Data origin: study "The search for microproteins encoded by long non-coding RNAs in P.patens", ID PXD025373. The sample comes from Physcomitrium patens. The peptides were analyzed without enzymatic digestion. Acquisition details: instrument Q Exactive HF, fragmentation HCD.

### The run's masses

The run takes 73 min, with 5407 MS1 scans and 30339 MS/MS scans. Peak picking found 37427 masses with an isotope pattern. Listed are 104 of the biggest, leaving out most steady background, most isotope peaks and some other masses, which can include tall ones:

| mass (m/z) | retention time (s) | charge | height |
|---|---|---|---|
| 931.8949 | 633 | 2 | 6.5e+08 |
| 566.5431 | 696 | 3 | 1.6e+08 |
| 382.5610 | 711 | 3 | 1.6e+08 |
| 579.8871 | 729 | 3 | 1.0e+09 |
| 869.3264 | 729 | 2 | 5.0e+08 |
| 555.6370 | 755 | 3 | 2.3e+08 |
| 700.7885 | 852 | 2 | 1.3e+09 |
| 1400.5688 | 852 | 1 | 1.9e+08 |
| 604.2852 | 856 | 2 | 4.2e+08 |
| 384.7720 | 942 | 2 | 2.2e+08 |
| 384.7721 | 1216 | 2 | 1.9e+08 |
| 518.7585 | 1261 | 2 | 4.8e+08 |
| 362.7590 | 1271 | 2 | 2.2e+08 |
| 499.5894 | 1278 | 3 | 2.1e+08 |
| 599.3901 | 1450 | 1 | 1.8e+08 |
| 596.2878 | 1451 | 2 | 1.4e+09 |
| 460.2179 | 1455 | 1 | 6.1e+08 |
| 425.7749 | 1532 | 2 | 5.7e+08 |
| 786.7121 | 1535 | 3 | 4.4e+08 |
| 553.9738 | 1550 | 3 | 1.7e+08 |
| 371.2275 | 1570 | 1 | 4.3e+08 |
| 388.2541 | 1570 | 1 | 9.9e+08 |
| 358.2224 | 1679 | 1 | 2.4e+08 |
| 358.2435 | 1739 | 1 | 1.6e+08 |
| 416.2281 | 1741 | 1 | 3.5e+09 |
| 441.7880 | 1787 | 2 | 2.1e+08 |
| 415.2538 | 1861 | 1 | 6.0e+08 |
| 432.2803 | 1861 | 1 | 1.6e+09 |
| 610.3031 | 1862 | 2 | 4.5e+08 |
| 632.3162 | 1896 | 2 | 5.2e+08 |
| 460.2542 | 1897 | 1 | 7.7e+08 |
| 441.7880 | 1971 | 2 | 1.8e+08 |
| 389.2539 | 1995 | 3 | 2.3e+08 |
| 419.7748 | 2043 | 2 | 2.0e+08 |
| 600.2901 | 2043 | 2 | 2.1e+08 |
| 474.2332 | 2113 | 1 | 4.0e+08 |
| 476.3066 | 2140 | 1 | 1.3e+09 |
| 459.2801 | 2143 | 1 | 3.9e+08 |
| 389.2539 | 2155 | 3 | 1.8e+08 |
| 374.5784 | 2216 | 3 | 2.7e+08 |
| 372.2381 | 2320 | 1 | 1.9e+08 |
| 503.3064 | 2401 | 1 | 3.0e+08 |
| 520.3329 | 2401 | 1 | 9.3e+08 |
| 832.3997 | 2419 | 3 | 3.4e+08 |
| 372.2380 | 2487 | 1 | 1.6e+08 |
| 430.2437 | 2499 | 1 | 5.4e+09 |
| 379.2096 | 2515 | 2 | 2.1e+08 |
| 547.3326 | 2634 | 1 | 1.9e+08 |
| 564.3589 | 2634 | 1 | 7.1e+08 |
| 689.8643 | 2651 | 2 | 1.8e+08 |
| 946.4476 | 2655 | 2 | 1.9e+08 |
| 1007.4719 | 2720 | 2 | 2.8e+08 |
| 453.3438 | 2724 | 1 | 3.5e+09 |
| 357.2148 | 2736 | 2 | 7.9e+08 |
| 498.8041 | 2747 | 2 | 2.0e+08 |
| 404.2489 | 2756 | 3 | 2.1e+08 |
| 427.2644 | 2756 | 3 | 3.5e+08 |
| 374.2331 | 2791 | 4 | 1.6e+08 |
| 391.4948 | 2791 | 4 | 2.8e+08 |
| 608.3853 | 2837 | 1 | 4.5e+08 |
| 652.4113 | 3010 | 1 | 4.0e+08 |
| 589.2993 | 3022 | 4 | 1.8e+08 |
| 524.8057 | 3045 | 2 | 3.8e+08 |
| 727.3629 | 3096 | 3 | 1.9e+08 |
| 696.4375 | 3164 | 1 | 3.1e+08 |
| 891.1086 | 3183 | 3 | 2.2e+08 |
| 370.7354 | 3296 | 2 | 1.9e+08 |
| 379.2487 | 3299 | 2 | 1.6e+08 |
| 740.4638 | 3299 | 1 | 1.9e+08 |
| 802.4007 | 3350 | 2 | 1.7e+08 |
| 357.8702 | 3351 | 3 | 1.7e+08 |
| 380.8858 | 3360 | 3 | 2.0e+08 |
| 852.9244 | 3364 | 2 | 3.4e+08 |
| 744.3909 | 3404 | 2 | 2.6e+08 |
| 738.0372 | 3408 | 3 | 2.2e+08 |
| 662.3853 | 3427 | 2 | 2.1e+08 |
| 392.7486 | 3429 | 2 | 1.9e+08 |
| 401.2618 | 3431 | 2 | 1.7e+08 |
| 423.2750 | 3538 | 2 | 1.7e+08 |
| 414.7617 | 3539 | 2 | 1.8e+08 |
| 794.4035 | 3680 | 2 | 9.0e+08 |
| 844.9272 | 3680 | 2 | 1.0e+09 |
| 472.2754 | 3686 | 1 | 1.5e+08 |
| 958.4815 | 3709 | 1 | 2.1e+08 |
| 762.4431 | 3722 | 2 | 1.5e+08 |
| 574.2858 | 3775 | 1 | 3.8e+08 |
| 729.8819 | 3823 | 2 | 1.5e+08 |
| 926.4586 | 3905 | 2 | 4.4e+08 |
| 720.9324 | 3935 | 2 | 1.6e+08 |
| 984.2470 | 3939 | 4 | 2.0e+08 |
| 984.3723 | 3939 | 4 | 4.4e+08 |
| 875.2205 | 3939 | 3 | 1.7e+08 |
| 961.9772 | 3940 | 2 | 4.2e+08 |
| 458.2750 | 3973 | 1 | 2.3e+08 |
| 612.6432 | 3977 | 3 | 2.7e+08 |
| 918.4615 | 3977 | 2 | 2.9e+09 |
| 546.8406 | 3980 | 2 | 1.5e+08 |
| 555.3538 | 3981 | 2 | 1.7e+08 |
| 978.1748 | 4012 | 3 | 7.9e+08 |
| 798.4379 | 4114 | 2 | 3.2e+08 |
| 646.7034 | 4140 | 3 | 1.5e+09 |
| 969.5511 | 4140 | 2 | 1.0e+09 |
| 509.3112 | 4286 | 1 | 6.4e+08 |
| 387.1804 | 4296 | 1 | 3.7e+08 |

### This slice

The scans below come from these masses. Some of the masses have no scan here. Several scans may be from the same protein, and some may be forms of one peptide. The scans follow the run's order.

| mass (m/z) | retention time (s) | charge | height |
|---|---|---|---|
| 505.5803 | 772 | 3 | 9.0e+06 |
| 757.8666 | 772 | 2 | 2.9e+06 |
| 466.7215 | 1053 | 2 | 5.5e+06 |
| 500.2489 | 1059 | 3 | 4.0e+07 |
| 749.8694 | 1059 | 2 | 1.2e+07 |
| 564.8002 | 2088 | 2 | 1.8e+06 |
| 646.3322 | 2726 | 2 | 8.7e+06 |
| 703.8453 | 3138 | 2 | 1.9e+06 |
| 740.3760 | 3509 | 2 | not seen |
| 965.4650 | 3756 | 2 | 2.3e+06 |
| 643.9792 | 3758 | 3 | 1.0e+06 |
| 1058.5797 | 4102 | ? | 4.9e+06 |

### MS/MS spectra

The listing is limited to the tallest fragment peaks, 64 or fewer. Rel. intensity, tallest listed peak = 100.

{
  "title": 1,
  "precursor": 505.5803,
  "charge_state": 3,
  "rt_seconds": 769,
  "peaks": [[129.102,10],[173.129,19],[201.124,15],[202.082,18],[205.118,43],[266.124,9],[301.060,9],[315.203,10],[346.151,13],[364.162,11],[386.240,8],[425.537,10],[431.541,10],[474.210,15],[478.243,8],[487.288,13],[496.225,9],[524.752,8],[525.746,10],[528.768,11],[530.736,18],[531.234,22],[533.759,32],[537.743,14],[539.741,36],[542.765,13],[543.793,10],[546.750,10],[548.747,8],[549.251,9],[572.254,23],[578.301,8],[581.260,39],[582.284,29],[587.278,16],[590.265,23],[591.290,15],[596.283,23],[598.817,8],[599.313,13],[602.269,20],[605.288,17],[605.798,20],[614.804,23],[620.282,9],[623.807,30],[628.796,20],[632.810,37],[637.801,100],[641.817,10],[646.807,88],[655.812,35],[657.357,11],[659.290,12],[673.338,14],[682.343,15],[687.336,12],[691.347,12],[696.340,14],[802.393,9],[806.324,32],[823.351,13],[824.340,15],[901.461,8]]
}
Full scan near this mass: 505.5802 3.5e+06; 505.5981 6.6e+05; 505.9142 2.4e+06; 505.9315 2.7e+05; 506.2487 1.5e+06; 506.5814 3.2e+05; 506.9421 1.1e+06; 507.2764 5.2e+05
Possible sequences:
#1 EPHQGAGM[Oxidation]KGSITVS: 99%
Matched peaks: 205.12 -> y(2), 364.16 -> b(3), 620.28 -> b(6), 824.34 -> b(8), 548.75 -> b(11) 2+, 605.29 -> b(12) 2+, 655.81 -> b(13) 2+, 346.15 -> b(3)-H2O, 474.21 -> b(4)-H2O, 531.23 -> b(5)-H2O, 602.27 -> b(6)-H2O, 659.29 -> b(7)-H2O, 806.32 -> b(8)-H2O, 496.23 -> b(10)-H2O 2+, 539.74 -> b(11)-H2O 2+, 596.28 -> b(12)-H2O 2+, 646.81 -> b(13)-H2O 2+, 696.34 -> b(14)-H2O 2+, 386.24 -> int(KGSI), 549.25 -> b(11) 2+ isotope

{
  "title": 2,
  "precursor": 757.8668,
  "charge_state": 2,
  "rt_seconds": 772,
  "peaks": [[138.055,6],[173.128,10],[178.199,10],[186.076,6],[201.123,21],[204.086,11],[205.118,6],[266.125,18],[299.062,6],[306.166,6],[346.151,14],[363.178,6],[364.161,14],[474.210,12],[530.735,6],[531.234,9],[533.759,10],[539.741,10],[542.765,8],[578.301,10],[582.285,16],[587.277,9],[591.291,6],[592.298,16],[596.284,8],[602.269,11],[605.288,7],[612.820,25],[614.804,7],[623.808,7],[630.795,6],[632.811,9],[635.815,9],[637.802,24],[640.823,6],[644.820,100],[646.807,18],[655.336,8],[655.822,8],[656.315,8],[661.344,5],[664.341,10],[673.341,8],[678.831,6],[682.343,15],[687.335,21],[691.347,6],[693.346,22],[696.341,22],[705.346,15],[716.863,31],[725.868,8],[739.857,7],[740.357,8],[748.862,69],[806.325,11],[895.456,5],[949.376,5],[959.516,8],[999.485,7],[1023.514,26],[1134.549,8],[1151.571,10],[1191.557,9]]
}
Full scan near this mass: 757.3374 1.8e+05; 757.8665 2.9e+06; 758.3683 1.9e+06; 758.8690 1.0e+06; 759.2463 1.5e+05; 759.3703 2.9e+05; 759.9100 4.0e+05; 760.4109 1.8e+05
Same neutral mass as scan 1, at another charge and at about the same time. Shared peaks include that scan's b(3), b(12) 2+ and y(2).
Possible sequences:
#1 EPHQGAGM[Oxidation]KGSITVS: 99%
Matched peaks: 205.12 -> y(2), 306.17 -> y(3), 895.46 -> y(9), 1023.51 -> y(11), 1151.57 -> y(12), 644.82 -> y(13) 2+, 693.35 -> y(14) 2+, 364.16 -> b(3), 605.29 -> b(12) 2+, 705.35 -> b(14) 2+, 959.52 -> y(11)-CH4SO, 1134.55 -> y(12)-NH3, 612.82 -> y(13)-CH4SO 2+, 635.82 -> y(13)-H2O 2+, 661.34 -> y(14)-CH4SO 2+, 346.15 -> b(3)-H2O, 474.21 -> b(4)-H2O, 531.23 -> b(5)-H2O, 602.27 -> b(6)-H2O, 806.33 -> b(8)-H2O, 539.74 -> b(11)-H2O 2+, 1191.56 -> b(12)-H2O, 596.28 -> b(12)-H2O 2+, 646.81 -> b(13)-H2O 2+, 696.34 -> b(14)-H2O 2+, 725.87 -> parent-CH4SO 2+, 748.86 -> parent-H2O 2+, 173.13 -> int(SI-CO), 201.12 -> int(SI), 266.13 -> int(HQ), 363.18 -> int(PHQ)

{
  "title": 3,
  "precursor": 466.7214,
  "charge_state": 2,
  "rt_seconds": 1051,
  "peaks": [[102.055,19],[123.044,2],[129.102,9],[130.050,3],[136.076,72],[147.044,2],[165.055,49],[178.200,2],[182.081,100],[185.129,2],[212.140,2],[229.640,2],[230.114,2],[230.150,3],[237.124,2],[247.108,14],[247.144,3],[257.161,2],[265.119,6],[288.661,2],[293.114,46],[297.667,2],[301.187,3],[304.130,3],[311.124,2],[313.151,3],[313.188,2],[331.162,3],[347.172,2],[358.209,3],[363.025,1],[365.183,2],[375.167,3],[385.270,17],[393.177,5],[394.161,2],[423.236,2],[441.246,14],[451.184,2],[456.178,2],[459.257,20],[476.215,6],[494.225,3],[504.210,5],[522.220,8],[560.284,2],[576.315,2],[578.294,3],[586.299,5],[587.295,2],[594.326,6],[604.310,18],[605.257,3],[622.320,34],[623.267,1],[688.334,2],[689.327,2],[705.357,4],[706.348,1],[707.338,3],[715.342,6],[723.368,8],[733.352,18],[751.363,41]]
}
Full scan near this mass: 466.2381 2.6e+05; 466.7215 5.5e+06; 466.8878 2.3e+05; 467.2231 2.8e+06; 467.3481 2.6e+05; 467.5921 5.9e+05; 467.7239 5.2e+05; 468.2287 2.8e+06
Possible sequences:
#1 KTAGTYEY: 95%
Matched peaks: 182.08 -> y(1), 311.12 -> y(2), 230.15 -> b(2), 301.19 -> b(3), 358.21 -> b(4), 459.26 -> b(5), 622.32 -> b(6), 751.36 -> b(7), 293.11 -> y(2)-H2O, 456.18 -> y(3)-H2O, 212.14 -> b(2)-H2O, 441.25 -> b(5)-H2O, 604.31 -> b(6)-H2O, 733.35 -> b(7)-H2O, 594.33 -> a(6), 723.37 -> a(7), 230.11 -> int(TAG), 237.12 -> int(TY-CO), 247.11 -> int(TY-H2O), 265.12 -> int(TY), 331.16 -> int(TAGT), 393.18 -> int(AGTY), 394.16 -> int(TYE), 451.18 -> int(GTYE), 102.06 -> imm. E, 136.08 -> imm. Y

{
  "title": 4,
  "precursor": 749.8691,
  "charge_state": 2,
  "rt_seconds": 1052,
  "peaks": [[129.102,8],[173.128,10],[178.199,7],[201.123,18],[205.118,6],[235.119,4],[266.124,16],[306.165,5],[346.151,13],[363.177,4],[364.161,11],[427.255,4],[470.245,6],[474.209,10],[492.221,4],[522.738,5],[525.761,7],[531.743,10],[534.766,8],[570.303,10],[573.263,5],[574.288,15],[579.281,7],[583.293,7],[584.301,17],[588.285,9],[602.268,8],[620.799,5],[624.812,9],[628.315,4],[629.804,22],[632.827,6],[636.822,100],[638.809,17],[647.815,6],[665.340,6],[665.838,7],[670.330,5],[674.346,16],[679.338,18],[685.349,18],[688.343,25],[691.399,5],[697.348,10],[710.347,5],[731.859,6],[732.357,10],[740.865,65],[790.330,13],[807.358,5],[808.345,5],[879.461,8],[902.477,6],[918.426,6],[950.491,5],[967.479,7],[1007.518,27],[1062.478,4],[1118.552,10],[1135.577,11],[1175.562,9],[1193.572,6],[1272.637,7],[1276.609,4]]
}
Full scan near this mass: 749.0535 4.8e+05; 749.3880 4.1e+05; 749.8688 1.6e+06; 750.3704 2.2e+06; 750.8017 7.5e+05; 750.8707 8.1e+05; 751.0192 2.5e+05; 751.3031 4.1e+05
Against scan 2, this peptide measures about 16.00 Da lighter. Shared peaks include that scan's b(3), y(2) and y(3). Moved by the same mass, divided by the ion's charge: scan 2's b(14) 2+ to 697.35, y(9) to 879.46, y(11) to 1007.52, y(12) to 1135.58, y(13) 2+ to 636.82.
Possible sequences:
#1 EPHQGAGMKGSITVS: 99%
Matched peaks: 205.12 -> y(2), 306.17 -> y(3), 691.40 -> y(7), 879.46 -> y(9), 950.49 -> y(10), 1007.52 -> y(11), 1135.58 -> y(12), 1272.64 -> y(13), 636.82 -> y(13) 2+, 685.35 -> y(14) 2+, 364.16 -> b(3), 492.22 -> b(4), 808.35 -> b(8), 1193.57 -> b(12), 647.82 -> b(13) 2+, 697.35 -> b(14) 2+, 1118.55 -> y(12)-NH3, 346.15 -> b(3)-H2O, 474.21 -> b(4)-H2O, 602.27 -> b(6)-H2O, 790.33 -> b(8)-H2O, 918.43 -> b(9)-H2O, 1062.48 -> b(11)-H2O, 531.74 -> b(11)-H2O 2+, 1175.56 -> b(12)-H2O, 588.29 -> b(12)-H2O 2+, 1276.61 -> b(13)-H2O, 638.81 -> b(13)-H2O 2+, 688.34 -> b(14)-H2O 2+, 740.87 -> parent-H2O 2+, 173.13 -> int(SI-CO), 201.12 -> int(SI), 235.12 -> int(PH), 266.12 -> int(HQ), 363.18 -> int(PHQ)

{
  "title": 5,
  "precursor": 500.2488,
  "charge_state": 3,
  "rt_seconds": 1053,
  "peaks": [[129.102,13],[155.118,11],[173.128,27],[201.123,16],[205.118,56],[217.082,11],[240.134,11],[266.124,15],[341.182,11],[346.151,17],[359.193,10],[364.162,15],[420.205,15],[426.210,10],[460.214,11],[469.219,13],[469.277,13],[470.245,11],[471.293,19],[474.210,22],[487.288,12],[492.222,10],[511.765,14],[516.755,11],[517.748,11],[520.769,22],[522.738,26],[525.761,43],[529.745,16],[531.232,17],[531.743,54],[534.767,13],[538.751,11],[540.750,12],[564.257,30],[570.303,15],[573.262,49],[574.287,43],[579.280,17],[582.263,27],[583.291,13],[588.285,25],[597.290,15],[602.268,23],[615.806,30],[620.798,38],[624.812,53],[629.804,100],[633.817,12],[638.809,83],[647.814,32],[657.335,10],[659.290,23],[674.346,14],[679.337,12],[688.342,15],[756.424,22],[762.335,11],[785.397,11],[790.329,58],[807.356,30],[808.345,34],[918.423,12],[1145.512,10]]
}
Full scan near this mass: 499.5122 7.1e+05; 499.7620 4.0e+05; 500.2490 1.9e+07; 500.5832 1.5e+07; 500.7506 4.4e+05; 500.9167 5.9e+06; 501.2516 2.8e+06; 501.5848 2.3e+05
The same neutral mass as scan 4, at another charge and at about the same time. Recurring here: scan 4's b(3), b(4), b(8), b(13) 2+ and y(2).
Possible sequences:
#1 EPHQGAGMKGSITVS: 90%
Matched peaks: 205.12 -> y(2), 364.16 -> b(3), 492.22 -> b(4), 808.35 -> b(8), 540.75 -> b(11) 2+, 597.29 -> b(12) 2+, 647.81 -> b(13) 2+, 346.15 -> b(3)-H2O, 474.21 -> b(4)-H2O, 531.23 -> b(5)-H2O, 602.27 -> b(6)-H2O, 659.29 -> b(7)-H2O, 790.33 -> b(8)-H2O, 918.42 -> b(9)-H2O, 531.74 -> b(11)-H2O 2+, 588.29 -> b(12)-H2O 2+, 638.81 -> b(13)-H2O 2+, 688.34 -> b(14)-H2O 2+, 359.19 -> int(GSIT)

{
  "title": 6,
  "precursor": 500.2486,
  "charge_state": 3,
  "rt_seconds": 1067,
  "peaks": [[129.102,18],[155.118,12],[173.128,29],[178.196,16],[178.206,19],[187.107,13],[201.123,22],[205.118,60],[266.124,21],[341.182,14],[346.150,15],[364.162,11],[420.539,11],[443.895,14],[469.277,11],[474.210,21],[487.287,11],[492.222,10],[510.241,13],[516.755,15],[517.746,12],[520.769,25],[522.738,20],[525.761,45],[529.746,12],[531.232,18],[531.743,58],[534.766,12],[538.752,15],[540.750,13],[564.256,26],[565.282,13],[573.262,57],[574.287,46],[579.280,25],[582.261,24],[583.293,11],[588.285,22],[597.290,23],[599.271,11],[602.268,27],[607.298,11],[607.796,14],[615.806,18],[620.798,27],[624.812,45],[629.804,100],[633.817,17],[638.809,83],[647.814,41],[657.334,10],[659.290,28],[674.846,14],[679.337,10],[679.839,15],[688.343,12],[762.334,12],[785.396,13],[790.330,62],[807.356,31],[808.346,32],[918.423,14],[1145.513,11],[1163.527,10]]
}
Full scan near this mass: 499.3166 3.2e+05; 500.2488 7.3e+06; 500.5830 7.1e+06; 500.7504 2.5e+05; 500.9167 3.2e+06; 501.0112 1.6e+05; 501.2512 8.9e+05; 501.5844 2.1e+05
The same neutral mass as scan 4, in a different charge state and at about the same time. The peaks in common include scan 4's b(3), b(4), b(8), b(13) 2+ and y(2).
Possible sequences:
#1 EPHQGAGMKGSITVS: 90%
Matched peaks: 205.12 -> y(2), 364.16 -> b(3), 492.22 -> b(4), 808.35 -> b(8), 540.75 -> b(11) 2+, 597.29 -> b(12) 2+, 647.81 -> b(13) 2+, 187.11 -> y(2)-H2O, 346.15 -> b(3)-H2O, 474.21 -> b(4)-H2O, 531.23 -> b(5)-H2O, 602.27 -> b(6)-H2O, 659.29 -> b(7)-H2O, 790.33 -> b(8)-H2O, 918.42 -> b(9)-H2O, 531.74 -> b(11)-H2O 2+, 588.29 -> b(12)-H2O 2+, 638.81 -> b(13)-H2O 2+, 688.34 -> b(14)-H2O 2+

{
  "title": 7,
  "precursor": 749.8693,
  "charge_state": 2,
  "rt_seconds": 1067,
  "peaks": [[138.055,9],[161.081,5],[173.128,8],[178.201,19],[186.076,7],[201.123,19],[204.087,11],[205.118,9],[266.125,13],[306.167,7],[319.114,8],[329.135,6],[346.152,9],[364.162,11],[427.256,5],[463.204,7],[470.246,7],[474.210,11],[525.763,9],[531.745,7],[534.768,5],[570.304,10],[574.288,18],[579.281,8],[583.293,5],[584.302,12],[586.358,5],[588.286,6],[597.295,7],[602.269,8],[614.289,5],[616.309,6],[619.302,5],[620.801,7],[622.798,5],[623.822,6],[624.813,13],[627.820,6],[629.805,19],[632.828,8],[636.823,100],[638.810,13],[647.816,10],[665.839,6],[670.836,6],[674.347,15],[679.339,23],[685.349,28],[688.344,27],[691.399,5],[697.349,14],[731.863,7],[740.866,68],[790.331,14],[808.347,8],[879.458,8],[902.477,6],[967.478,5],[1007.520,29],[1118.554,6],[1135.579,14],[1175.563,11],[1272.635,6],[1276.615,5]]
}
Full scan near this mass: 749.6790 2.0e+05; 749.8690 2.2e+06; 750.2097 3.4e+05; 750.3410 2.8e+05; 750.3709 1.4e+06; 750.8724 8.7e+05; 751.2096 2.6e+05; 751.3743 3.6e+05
Same neutral mass as scan 6, at another charge and at about the same time. The peaks in common include scan 6's b(3), b(8), b(12) 2+, b(13) 2+ and y(2).
Possible sequences:
#1 EPHQGAGMKGSITVS: 99%
Matched peaks: 205.12 -> y(2), 306.17 -> y(3), 691.40 -> y(7), 879.46 -> y(9), 1007.52 -> y(11), 1135.58 -> y(12), 1272.64 -> y(13), 636.82 -> y(13) 2+, 685.35 -> y(14) 2+, 364.16 -> b(3), 808.35 -> b(8), 597.30 -> b(12) 2+, 647.82 -> b(13) 2+, 697.35 -> b(14) 2+, 1118.55 -> y(12)-NH3, 627.82 -> y(13)-H2O 2+, 346.15 -> b(3)-H2O, 474.21 -> b(4)-H2O, 602.27 -> b(6)-H2O, 790.33 -> b(8)-H2O, 531.75 -> b(11)-H2O 2+, 1175.56 -> b(12)-H2O, 588.29 -> b(12)-H2O 2+, 1276.62 -> b(13)-H2O, 638.81 -> b(13)-H2O 2+, 688.34 -> b(14)-H2O 2+, 740.87 -> parent-H2O 2+, 173.13 -> int(SI-CO), 201.12 -> int(SI), 266.13 -> int(HQ)

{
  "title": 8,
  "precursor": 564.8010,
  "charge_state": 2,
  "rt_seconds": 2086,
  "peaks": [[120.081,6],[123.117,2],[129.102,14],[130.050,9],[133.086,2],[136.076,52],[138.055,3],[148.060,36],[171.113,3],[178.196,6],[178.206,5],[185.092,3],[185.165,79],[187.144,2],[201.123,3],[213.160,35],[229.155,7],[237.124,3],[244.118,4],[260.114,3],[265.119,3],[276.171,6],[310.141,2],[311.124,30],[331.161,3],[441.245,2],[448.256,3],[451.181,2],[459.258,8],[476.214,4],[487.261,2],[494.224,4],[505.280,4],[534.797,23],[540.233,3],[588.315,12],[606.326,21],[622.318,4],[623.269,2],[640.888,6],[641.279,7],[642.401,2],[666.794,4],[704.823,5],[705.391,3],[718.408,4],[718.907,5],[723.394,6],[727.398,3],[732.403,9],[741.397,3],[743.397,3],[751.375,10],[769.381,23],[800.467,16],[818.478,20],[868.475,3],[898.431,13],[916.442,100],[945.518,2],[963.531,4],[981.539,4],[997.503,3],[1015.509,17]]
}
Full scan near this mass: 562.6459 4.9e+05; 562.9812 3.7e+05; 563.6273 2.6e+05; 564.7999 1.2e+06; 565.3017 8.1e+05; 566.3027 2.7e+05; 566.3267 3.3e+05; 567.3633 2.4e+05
Possible sequences:
#1 IVFKTAGTYE: 99%
Matched peaks: 148.06 -> y(1), 311.12 -> y(2), 540.23 -> y(5), 641.28 -> y(6), 916.44 -> y(8), 1015.51 -> y(9), 213.16 -> b(2), 818.48 -> b(8), 981.54 -> b(9), 130.05 -> y(1)-H2O, 451.18 -> y(4)-H2O, 623.27 -> y(6)-H2O, 898.43 -> y(8)-H2O, 997.50 -> y(9)-H2O, 642.40 -> b(6)-H2O, 800.47 -> b(8)-H2O, 963.53 -> b(9)-H2O, 185.17 -> a(2), 237.12 -> int(TY-CO), 265.12 -> int(TY), 276.17 -> int(FK), 331.16 -> int(TAGT), 448.26 -> int(FKTA), 120.08 -> imm. F, 136.08 -> imm. Y

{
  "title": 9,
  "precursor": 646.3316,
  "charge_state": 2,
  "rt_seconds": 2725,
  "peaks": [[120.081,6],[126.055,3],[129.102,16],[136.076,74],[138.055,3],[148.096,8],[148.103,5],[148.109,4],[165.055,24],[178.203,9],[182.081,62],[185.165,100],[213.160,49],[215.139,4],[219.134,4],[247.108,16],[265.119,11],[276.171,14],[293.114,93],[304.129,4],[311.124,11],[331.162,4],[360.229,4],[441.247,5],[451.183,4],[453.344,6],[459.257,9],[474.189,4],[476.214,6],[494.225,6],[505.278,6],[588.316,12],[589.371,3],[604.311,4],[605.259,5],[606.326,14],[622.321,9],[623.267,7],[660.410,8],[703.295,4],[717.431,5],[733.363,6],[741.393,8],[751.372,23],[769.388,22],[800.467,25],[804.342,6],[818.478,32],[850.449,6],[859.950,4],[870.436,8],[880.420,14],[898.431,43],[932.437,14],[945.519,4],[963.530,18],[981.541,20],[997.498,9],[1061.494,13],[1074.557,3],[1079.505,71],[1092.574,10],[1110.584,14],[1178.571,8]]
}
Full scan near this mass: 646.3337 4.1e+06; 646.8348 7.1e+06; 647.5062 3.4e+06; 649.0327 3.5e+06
Compared with scan 8, this peptide measures about 163.06 Da heavier. Shared peaks include that scan's b(2), b(8) and b(9). Shifted by that mass: that scan's y(1) to 311.12 (y(2) here), y(2) to 474.19 (y(3) here), y(5) to 703.30 (y(6) here), y(6) to 804.34 (y(7) here), y(8) to 1079.51 (y(9) here).
Possible sequences:
#1 IVFKTAGTYEY: 99%
Matched peaks: 182.08 -> y(1), 311.12 -> y(2), 474.19 -> y(3), 703.30 -> y(6), 804.34 -> y(7), 932.44 -> y(8), 1079.51 -> y(9), 1178.57 -> y(10), 213.16 -> b(2), 360.23 -> b(3), 589.37 -> b(5), 660.41 -> b(6), 717.43 -> b(7), 818.48 -> b(8), 981.54 -> b(9), 1110.58 -> b(10), 293.11 -> y(2)-H2O, 1061.49 -> y(9)-H2O, 800.47 -> b(8)-H2O, 963.53 -> b(9)-H2O, 1092.57 -> b(10)-H2O, 185.17 -> a(2), 247.11 -> int(TY-H2O), 265.12 -> int(TY), 276.17 -> int(FK), 331.16 -> int(TAGT), 451.18 -> int(GTYE), 120.08 -> imm. F, 136.08 -> imm. Y

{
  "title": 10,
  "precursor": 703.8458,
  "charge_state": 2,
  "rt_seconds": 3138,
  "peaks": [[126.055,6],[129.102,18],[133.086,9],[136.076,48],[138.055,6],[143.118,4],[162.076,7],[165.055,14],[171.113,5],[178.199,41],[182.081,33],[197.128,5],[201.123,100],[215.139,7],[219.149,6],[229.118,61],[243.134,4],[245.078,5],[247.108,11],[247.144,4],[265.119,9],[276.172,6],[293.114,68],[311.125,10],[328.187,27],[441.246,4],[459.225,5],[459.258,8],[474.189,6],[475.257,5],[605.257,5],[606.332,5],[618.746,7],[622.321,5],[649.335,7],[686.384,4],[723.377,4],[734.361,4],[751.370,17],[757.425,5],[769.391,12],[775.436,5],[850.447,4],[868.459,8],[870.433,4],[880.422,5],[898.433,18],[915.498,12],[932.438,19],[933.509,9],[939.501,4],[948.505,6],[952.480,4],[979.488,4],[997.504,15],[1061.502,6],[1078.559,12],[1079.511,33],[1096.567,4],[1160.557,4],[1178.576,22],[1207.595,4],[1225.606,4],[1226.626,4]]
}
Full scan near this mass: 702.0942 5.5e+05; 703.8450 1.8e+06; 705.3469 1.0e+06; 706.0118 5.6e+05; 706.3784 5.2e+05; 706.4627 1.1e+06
Against scan 9, the neutral mass is about 115.03 Da heavier. Recurring here: that scan's y(1), y(2), y(3), y(8), y(9) and y(10). Moved by the same mass: scan 9's b(2) to 328.19 (b(3) here), b(3) to 475.26 (b(4) here), b(6) to 775.44 (b(7) here), b(8) to 933.51 (b(9) here), b(9) to 1096.57 (b(10) here).
Possible sequences:
#1 DIVFKTAGTYEY: 99%
Matched peaks: 182.08 -> y(1), 311.13 -> y(2), 474.19 -> y(3), 932.44 -> y(8), 1079.51 -> y(9), 1178.58 -> y(10), 229.12 -> b(2), 328.19 -> b(3), 475.26 -> b(4), 775.44 -> b(7), 933.51 -> b(9), 1096.57 -> b(10), 1225.61 -> b(11), 293.11 -> y(2)-H2O, 1061.50 -> y(9)-H2O, 1160.56 -> y(10)-H2O, 686.38 -> b(6)-H2O, 757.43 -> b(7)-H2O, 915.50 -> b(9)-H2O, 1078.56 -> b(10)-H2O, 1207.60 -> b(11)-H2O, 201.12 -> a(2), 219.15 -> int(VF-CO), 247.11 -> int(TY-H2O), 247.14 -> int(VF), 265.12 -> int(TY), 276.17 -> int(FK), 136.08 -> imm. Y

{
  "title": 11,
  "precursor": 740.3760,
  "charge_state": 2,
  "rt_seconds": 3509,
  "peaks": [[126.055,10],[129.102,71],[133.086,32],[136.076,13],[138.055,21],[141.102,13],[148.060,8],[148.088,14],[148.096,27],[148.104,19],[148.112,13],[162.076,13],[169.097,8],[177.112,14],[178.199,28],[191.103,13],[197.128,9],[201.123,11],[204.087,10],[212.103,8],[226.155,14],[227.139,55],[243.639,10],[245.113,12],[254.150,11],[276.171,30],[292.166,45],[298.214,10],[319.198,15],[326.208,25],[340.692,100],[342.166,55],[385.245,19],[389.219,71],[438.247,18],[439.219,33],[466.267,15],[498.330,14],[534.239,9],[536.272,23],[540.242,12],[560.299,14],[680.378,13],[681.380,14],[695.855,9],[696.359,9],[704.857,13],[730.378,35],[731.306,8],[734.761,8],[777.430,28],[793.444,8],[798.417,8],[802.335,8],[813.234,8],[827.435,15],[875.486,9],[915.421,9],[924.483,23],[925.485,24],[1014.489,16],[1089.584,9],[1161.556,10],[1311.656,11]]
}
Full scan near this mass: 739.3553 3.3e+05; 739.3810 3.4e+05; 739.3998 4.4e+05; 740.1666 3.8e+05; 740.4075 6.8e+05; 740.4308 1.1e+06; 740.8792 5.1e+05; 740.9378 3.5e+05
Possible sequences:
#1 APNEQFDIVFKTA: 90%
Matched peaks: 191.10 -> y(2), 319.20 -> y(3), 466.27 -> y(4), 793.44 -> y(7), 1311.66 -> y(11), 704.86 -> y(12) 2+, 169.10 -> b(2), 540.24 -> b(5), 802.34 -> b(7), 915.42 -> b(8), 1014.49 -> b(9), 1161.56 -> b(10), 695.86 -> b(12) 2+, 141.10 -> a(2), 696.36 -> b(12) 2+ isotope

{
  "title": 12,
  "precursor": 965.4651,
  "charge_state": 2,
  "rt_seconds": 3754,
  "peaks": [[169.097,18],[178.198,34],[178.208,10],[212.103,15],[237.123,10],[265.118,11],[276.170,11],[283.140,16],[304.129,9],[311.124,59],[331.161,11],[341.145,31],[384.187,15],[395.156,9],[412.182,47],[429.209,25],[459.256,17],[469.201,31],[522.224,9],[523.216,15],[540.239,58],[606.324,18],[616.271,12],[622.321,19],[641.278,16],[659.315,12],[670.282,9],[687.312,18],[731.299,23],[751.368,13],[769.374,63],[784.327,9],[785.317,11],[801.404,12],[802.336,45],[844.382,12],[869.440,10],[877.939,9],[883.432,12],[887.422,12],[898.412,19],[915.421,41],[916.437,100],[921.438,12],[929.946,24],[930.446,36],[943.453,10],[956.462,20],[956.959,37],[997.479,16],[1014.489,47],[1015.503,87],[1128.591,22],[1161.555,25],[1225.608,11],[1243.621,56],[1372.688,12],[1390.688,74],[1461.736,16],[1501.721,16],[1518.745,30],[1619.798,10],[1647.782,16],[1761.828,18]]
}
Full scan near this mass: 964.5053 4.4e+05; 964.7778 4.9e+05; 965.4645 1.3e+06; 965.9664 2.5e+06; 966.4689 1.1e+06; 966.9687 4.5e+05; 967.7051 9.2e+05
Relative to scan 11, this peptide measures about 450.18 Da heavier. The peaks in common include scan 11's b(2), b(5), b(7), b(8), b(9) and b(10). Shifted by that mass: scan 11's y(2) to 641.28 (y(6) here), y(3) to 769.37 (y(7) here), y(4) to 916.44 (y(8) here), y(7) to 1243.62 (y(11) here), y(11) to 1761.83 (y(15) here).
Possible sequences:
#1 APNEQFDIVFKTAGTYE: 99%
Matched peaks: 311.12 -> y(2), 641.28 -> y(6), 769.37 -> y(7), 916.44 -> y(8), 1015.50 -> y(9), 1128.59 -> y(10), 1243.62 -> y(11), 1647.78 -> y(14), 1761.83 -> y(15), 929.95 -> y(16) 2+, 169.10 -> b(2), 283.14 -> b(3), 412.18 -> b(4), 540.24 -> b(5), 687.31 -> b(6), 802.34 -> b(7), 915.42 -> b(8), 1014.49 -> b(9), 1161.56 -> b(10), 1390.69 -> b(12), 1461.74 -> b(13), 1518.75 -> b(14), 1619.80 -> b(15), 751.37 -> y(7)-H2O, 1225.61 -> y(11)-H2O, 921.44 -> y(16)-NH3 2+, 395.16 -> b(4)-NH3, 522.22 -> b(5)-H2O, 523.22 -> b(5)-NH3, 670.28 -> b(6)-NH3, 784.33 -> b(7)-H2O, 785.32 -> b(7)-NH3, 1372.69 -> b(12)-H2O, 1501.72 -> b(14)-NH3, 801.40 -> b(15)-H2O 2+, 883.43 -> b(16)-NH3 2+, 384.19 -> a(4), 659.32 -> a(6), 887.42 -> a(8), 956.46 -> parent-H2O 2+, 956.96 -> parent-NH3 2+, 212.10 -> int(PN), 237.12 -> int(TY-CO), 265.12 -> int(TY), 276.17 -> int(FK), 331.16 -> int(TAGT), 341.15 -> int(PNE), 469.20 -> int(PNEQ), 616.27 -> int(PNEQF), 731.30 -> int(PNEQFD), 930.45 -> y(16) 2+ isotope

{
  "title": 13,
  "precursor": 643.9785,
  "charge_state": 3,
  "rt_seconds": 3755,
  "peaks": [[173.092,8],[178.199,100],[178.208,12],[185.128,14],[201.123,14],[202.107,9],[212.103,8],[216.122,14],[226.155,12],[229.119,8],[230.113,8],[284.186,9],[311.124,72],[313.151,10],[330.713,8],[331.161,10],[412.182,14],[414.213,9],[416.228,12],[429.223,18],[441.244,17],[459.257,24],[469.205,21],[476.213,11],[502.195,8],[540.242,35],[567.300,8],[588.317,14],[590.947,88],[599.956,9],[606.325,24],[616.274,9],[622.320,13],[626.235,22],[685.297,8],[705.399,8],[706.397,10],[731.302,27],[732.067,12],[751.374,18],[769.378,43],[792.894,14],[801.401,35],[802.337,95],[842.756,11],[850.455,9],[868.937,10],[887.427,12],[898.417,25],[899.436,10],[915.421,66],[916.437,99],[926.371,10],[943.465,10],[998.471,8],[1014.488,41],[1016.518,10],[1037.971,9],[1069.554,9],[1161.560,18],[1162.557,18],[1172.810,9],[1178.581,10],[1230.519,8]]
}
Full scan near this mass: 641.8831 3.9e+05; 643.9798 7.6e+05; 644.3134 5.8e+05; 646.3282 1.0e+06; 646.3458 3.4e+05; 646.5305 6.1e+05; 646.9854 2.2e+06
Same neutral mass as scan 12, in a different charge state and at about the same time. The peaks in common include scan 12's b(5), b(7), b(8), b(9), b(10), y(2), y(7) and y(8).
Possible sequences:
#1 APNEQFDIVFKTAGTYE: 99%
Matched peaks: 311.12 -> y(2), 769.38 -> y(7), 916.44 -> y(8), 622.32 -> y(11) 2+, 412.18 -> b(4), 540.24 -> b(5), 802.34 -> b(7), 915.42 -> b(8), 1014.49 -> b(9), 1161.56 -> b(10), 998.47 -> y(9)-NH3, 801.40 -> b(15)-H2O 2+, 887.43 -> a(8), 173.09 -> int(TA), 201.12 -> int(DI-CO), 212.10 -> int(PN), 229.12 -> int(DI), 230.11 -> int(TAG), 331.16 -> int(TAGT), 469.21 -> int(PNEQ), 616.27 -> int(PNEQF), 731.30 -> int(PNEQFD), 1162.56 -> b(10) isotope

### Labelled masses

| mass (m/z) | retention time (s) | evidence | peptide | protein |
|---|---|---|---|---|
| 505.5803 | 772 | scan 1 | EPHQGAGM[Oxidation]KGSITVS | Plastocyanin (A9RDX6) |
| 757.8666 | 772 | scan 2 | EPHQGAGM[Oxidation]KGSITVS | Plastocyanin (A9RDX6) |
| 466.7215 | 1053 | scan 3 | KTAGTYEY | Plastocyanin (A9RDX6) |
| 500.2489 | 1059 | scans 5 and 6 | EPHQGAGMKGSITVS | Plastocyanin (A9RDX6) |
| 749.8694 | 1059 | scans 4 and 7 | EPHQGAGMKGSITVS | Plastocyanin (A9RDX6) |
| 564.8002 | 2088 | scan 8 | IVFKTAGTYE | Plastocyanin (A9RDX6) |
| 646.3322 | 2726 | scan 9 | IVFKTAGTYEY | Plastocyanin (A9RDX6) |
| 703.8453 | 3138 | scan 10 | DIVFKTAGTYEY | Plastocyanin (A9RDX6) |
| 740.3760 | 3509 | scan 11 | APNEQFDIVFKTA | Plastocyanin (A9RDX6) |
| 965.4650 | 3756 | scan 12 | APNEQFDIVFKTAGTYE | Plastocyanin (A9RDX6) |
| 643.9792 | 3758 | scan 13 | APNEQFDIVFKTAGTYE | Plastocyanin (A9RDX6) |
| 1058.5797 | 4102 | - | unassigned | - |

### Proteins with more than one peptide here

- Scans 1, 2, 3, 4, 5, 6, 7, 8, 9, 10, 11, 12 and 13: 7 peptides of Plastocyanin (LOC112295042, A9RDX6). These scans cover residues 132-149 and 152-166 of its 166 residues.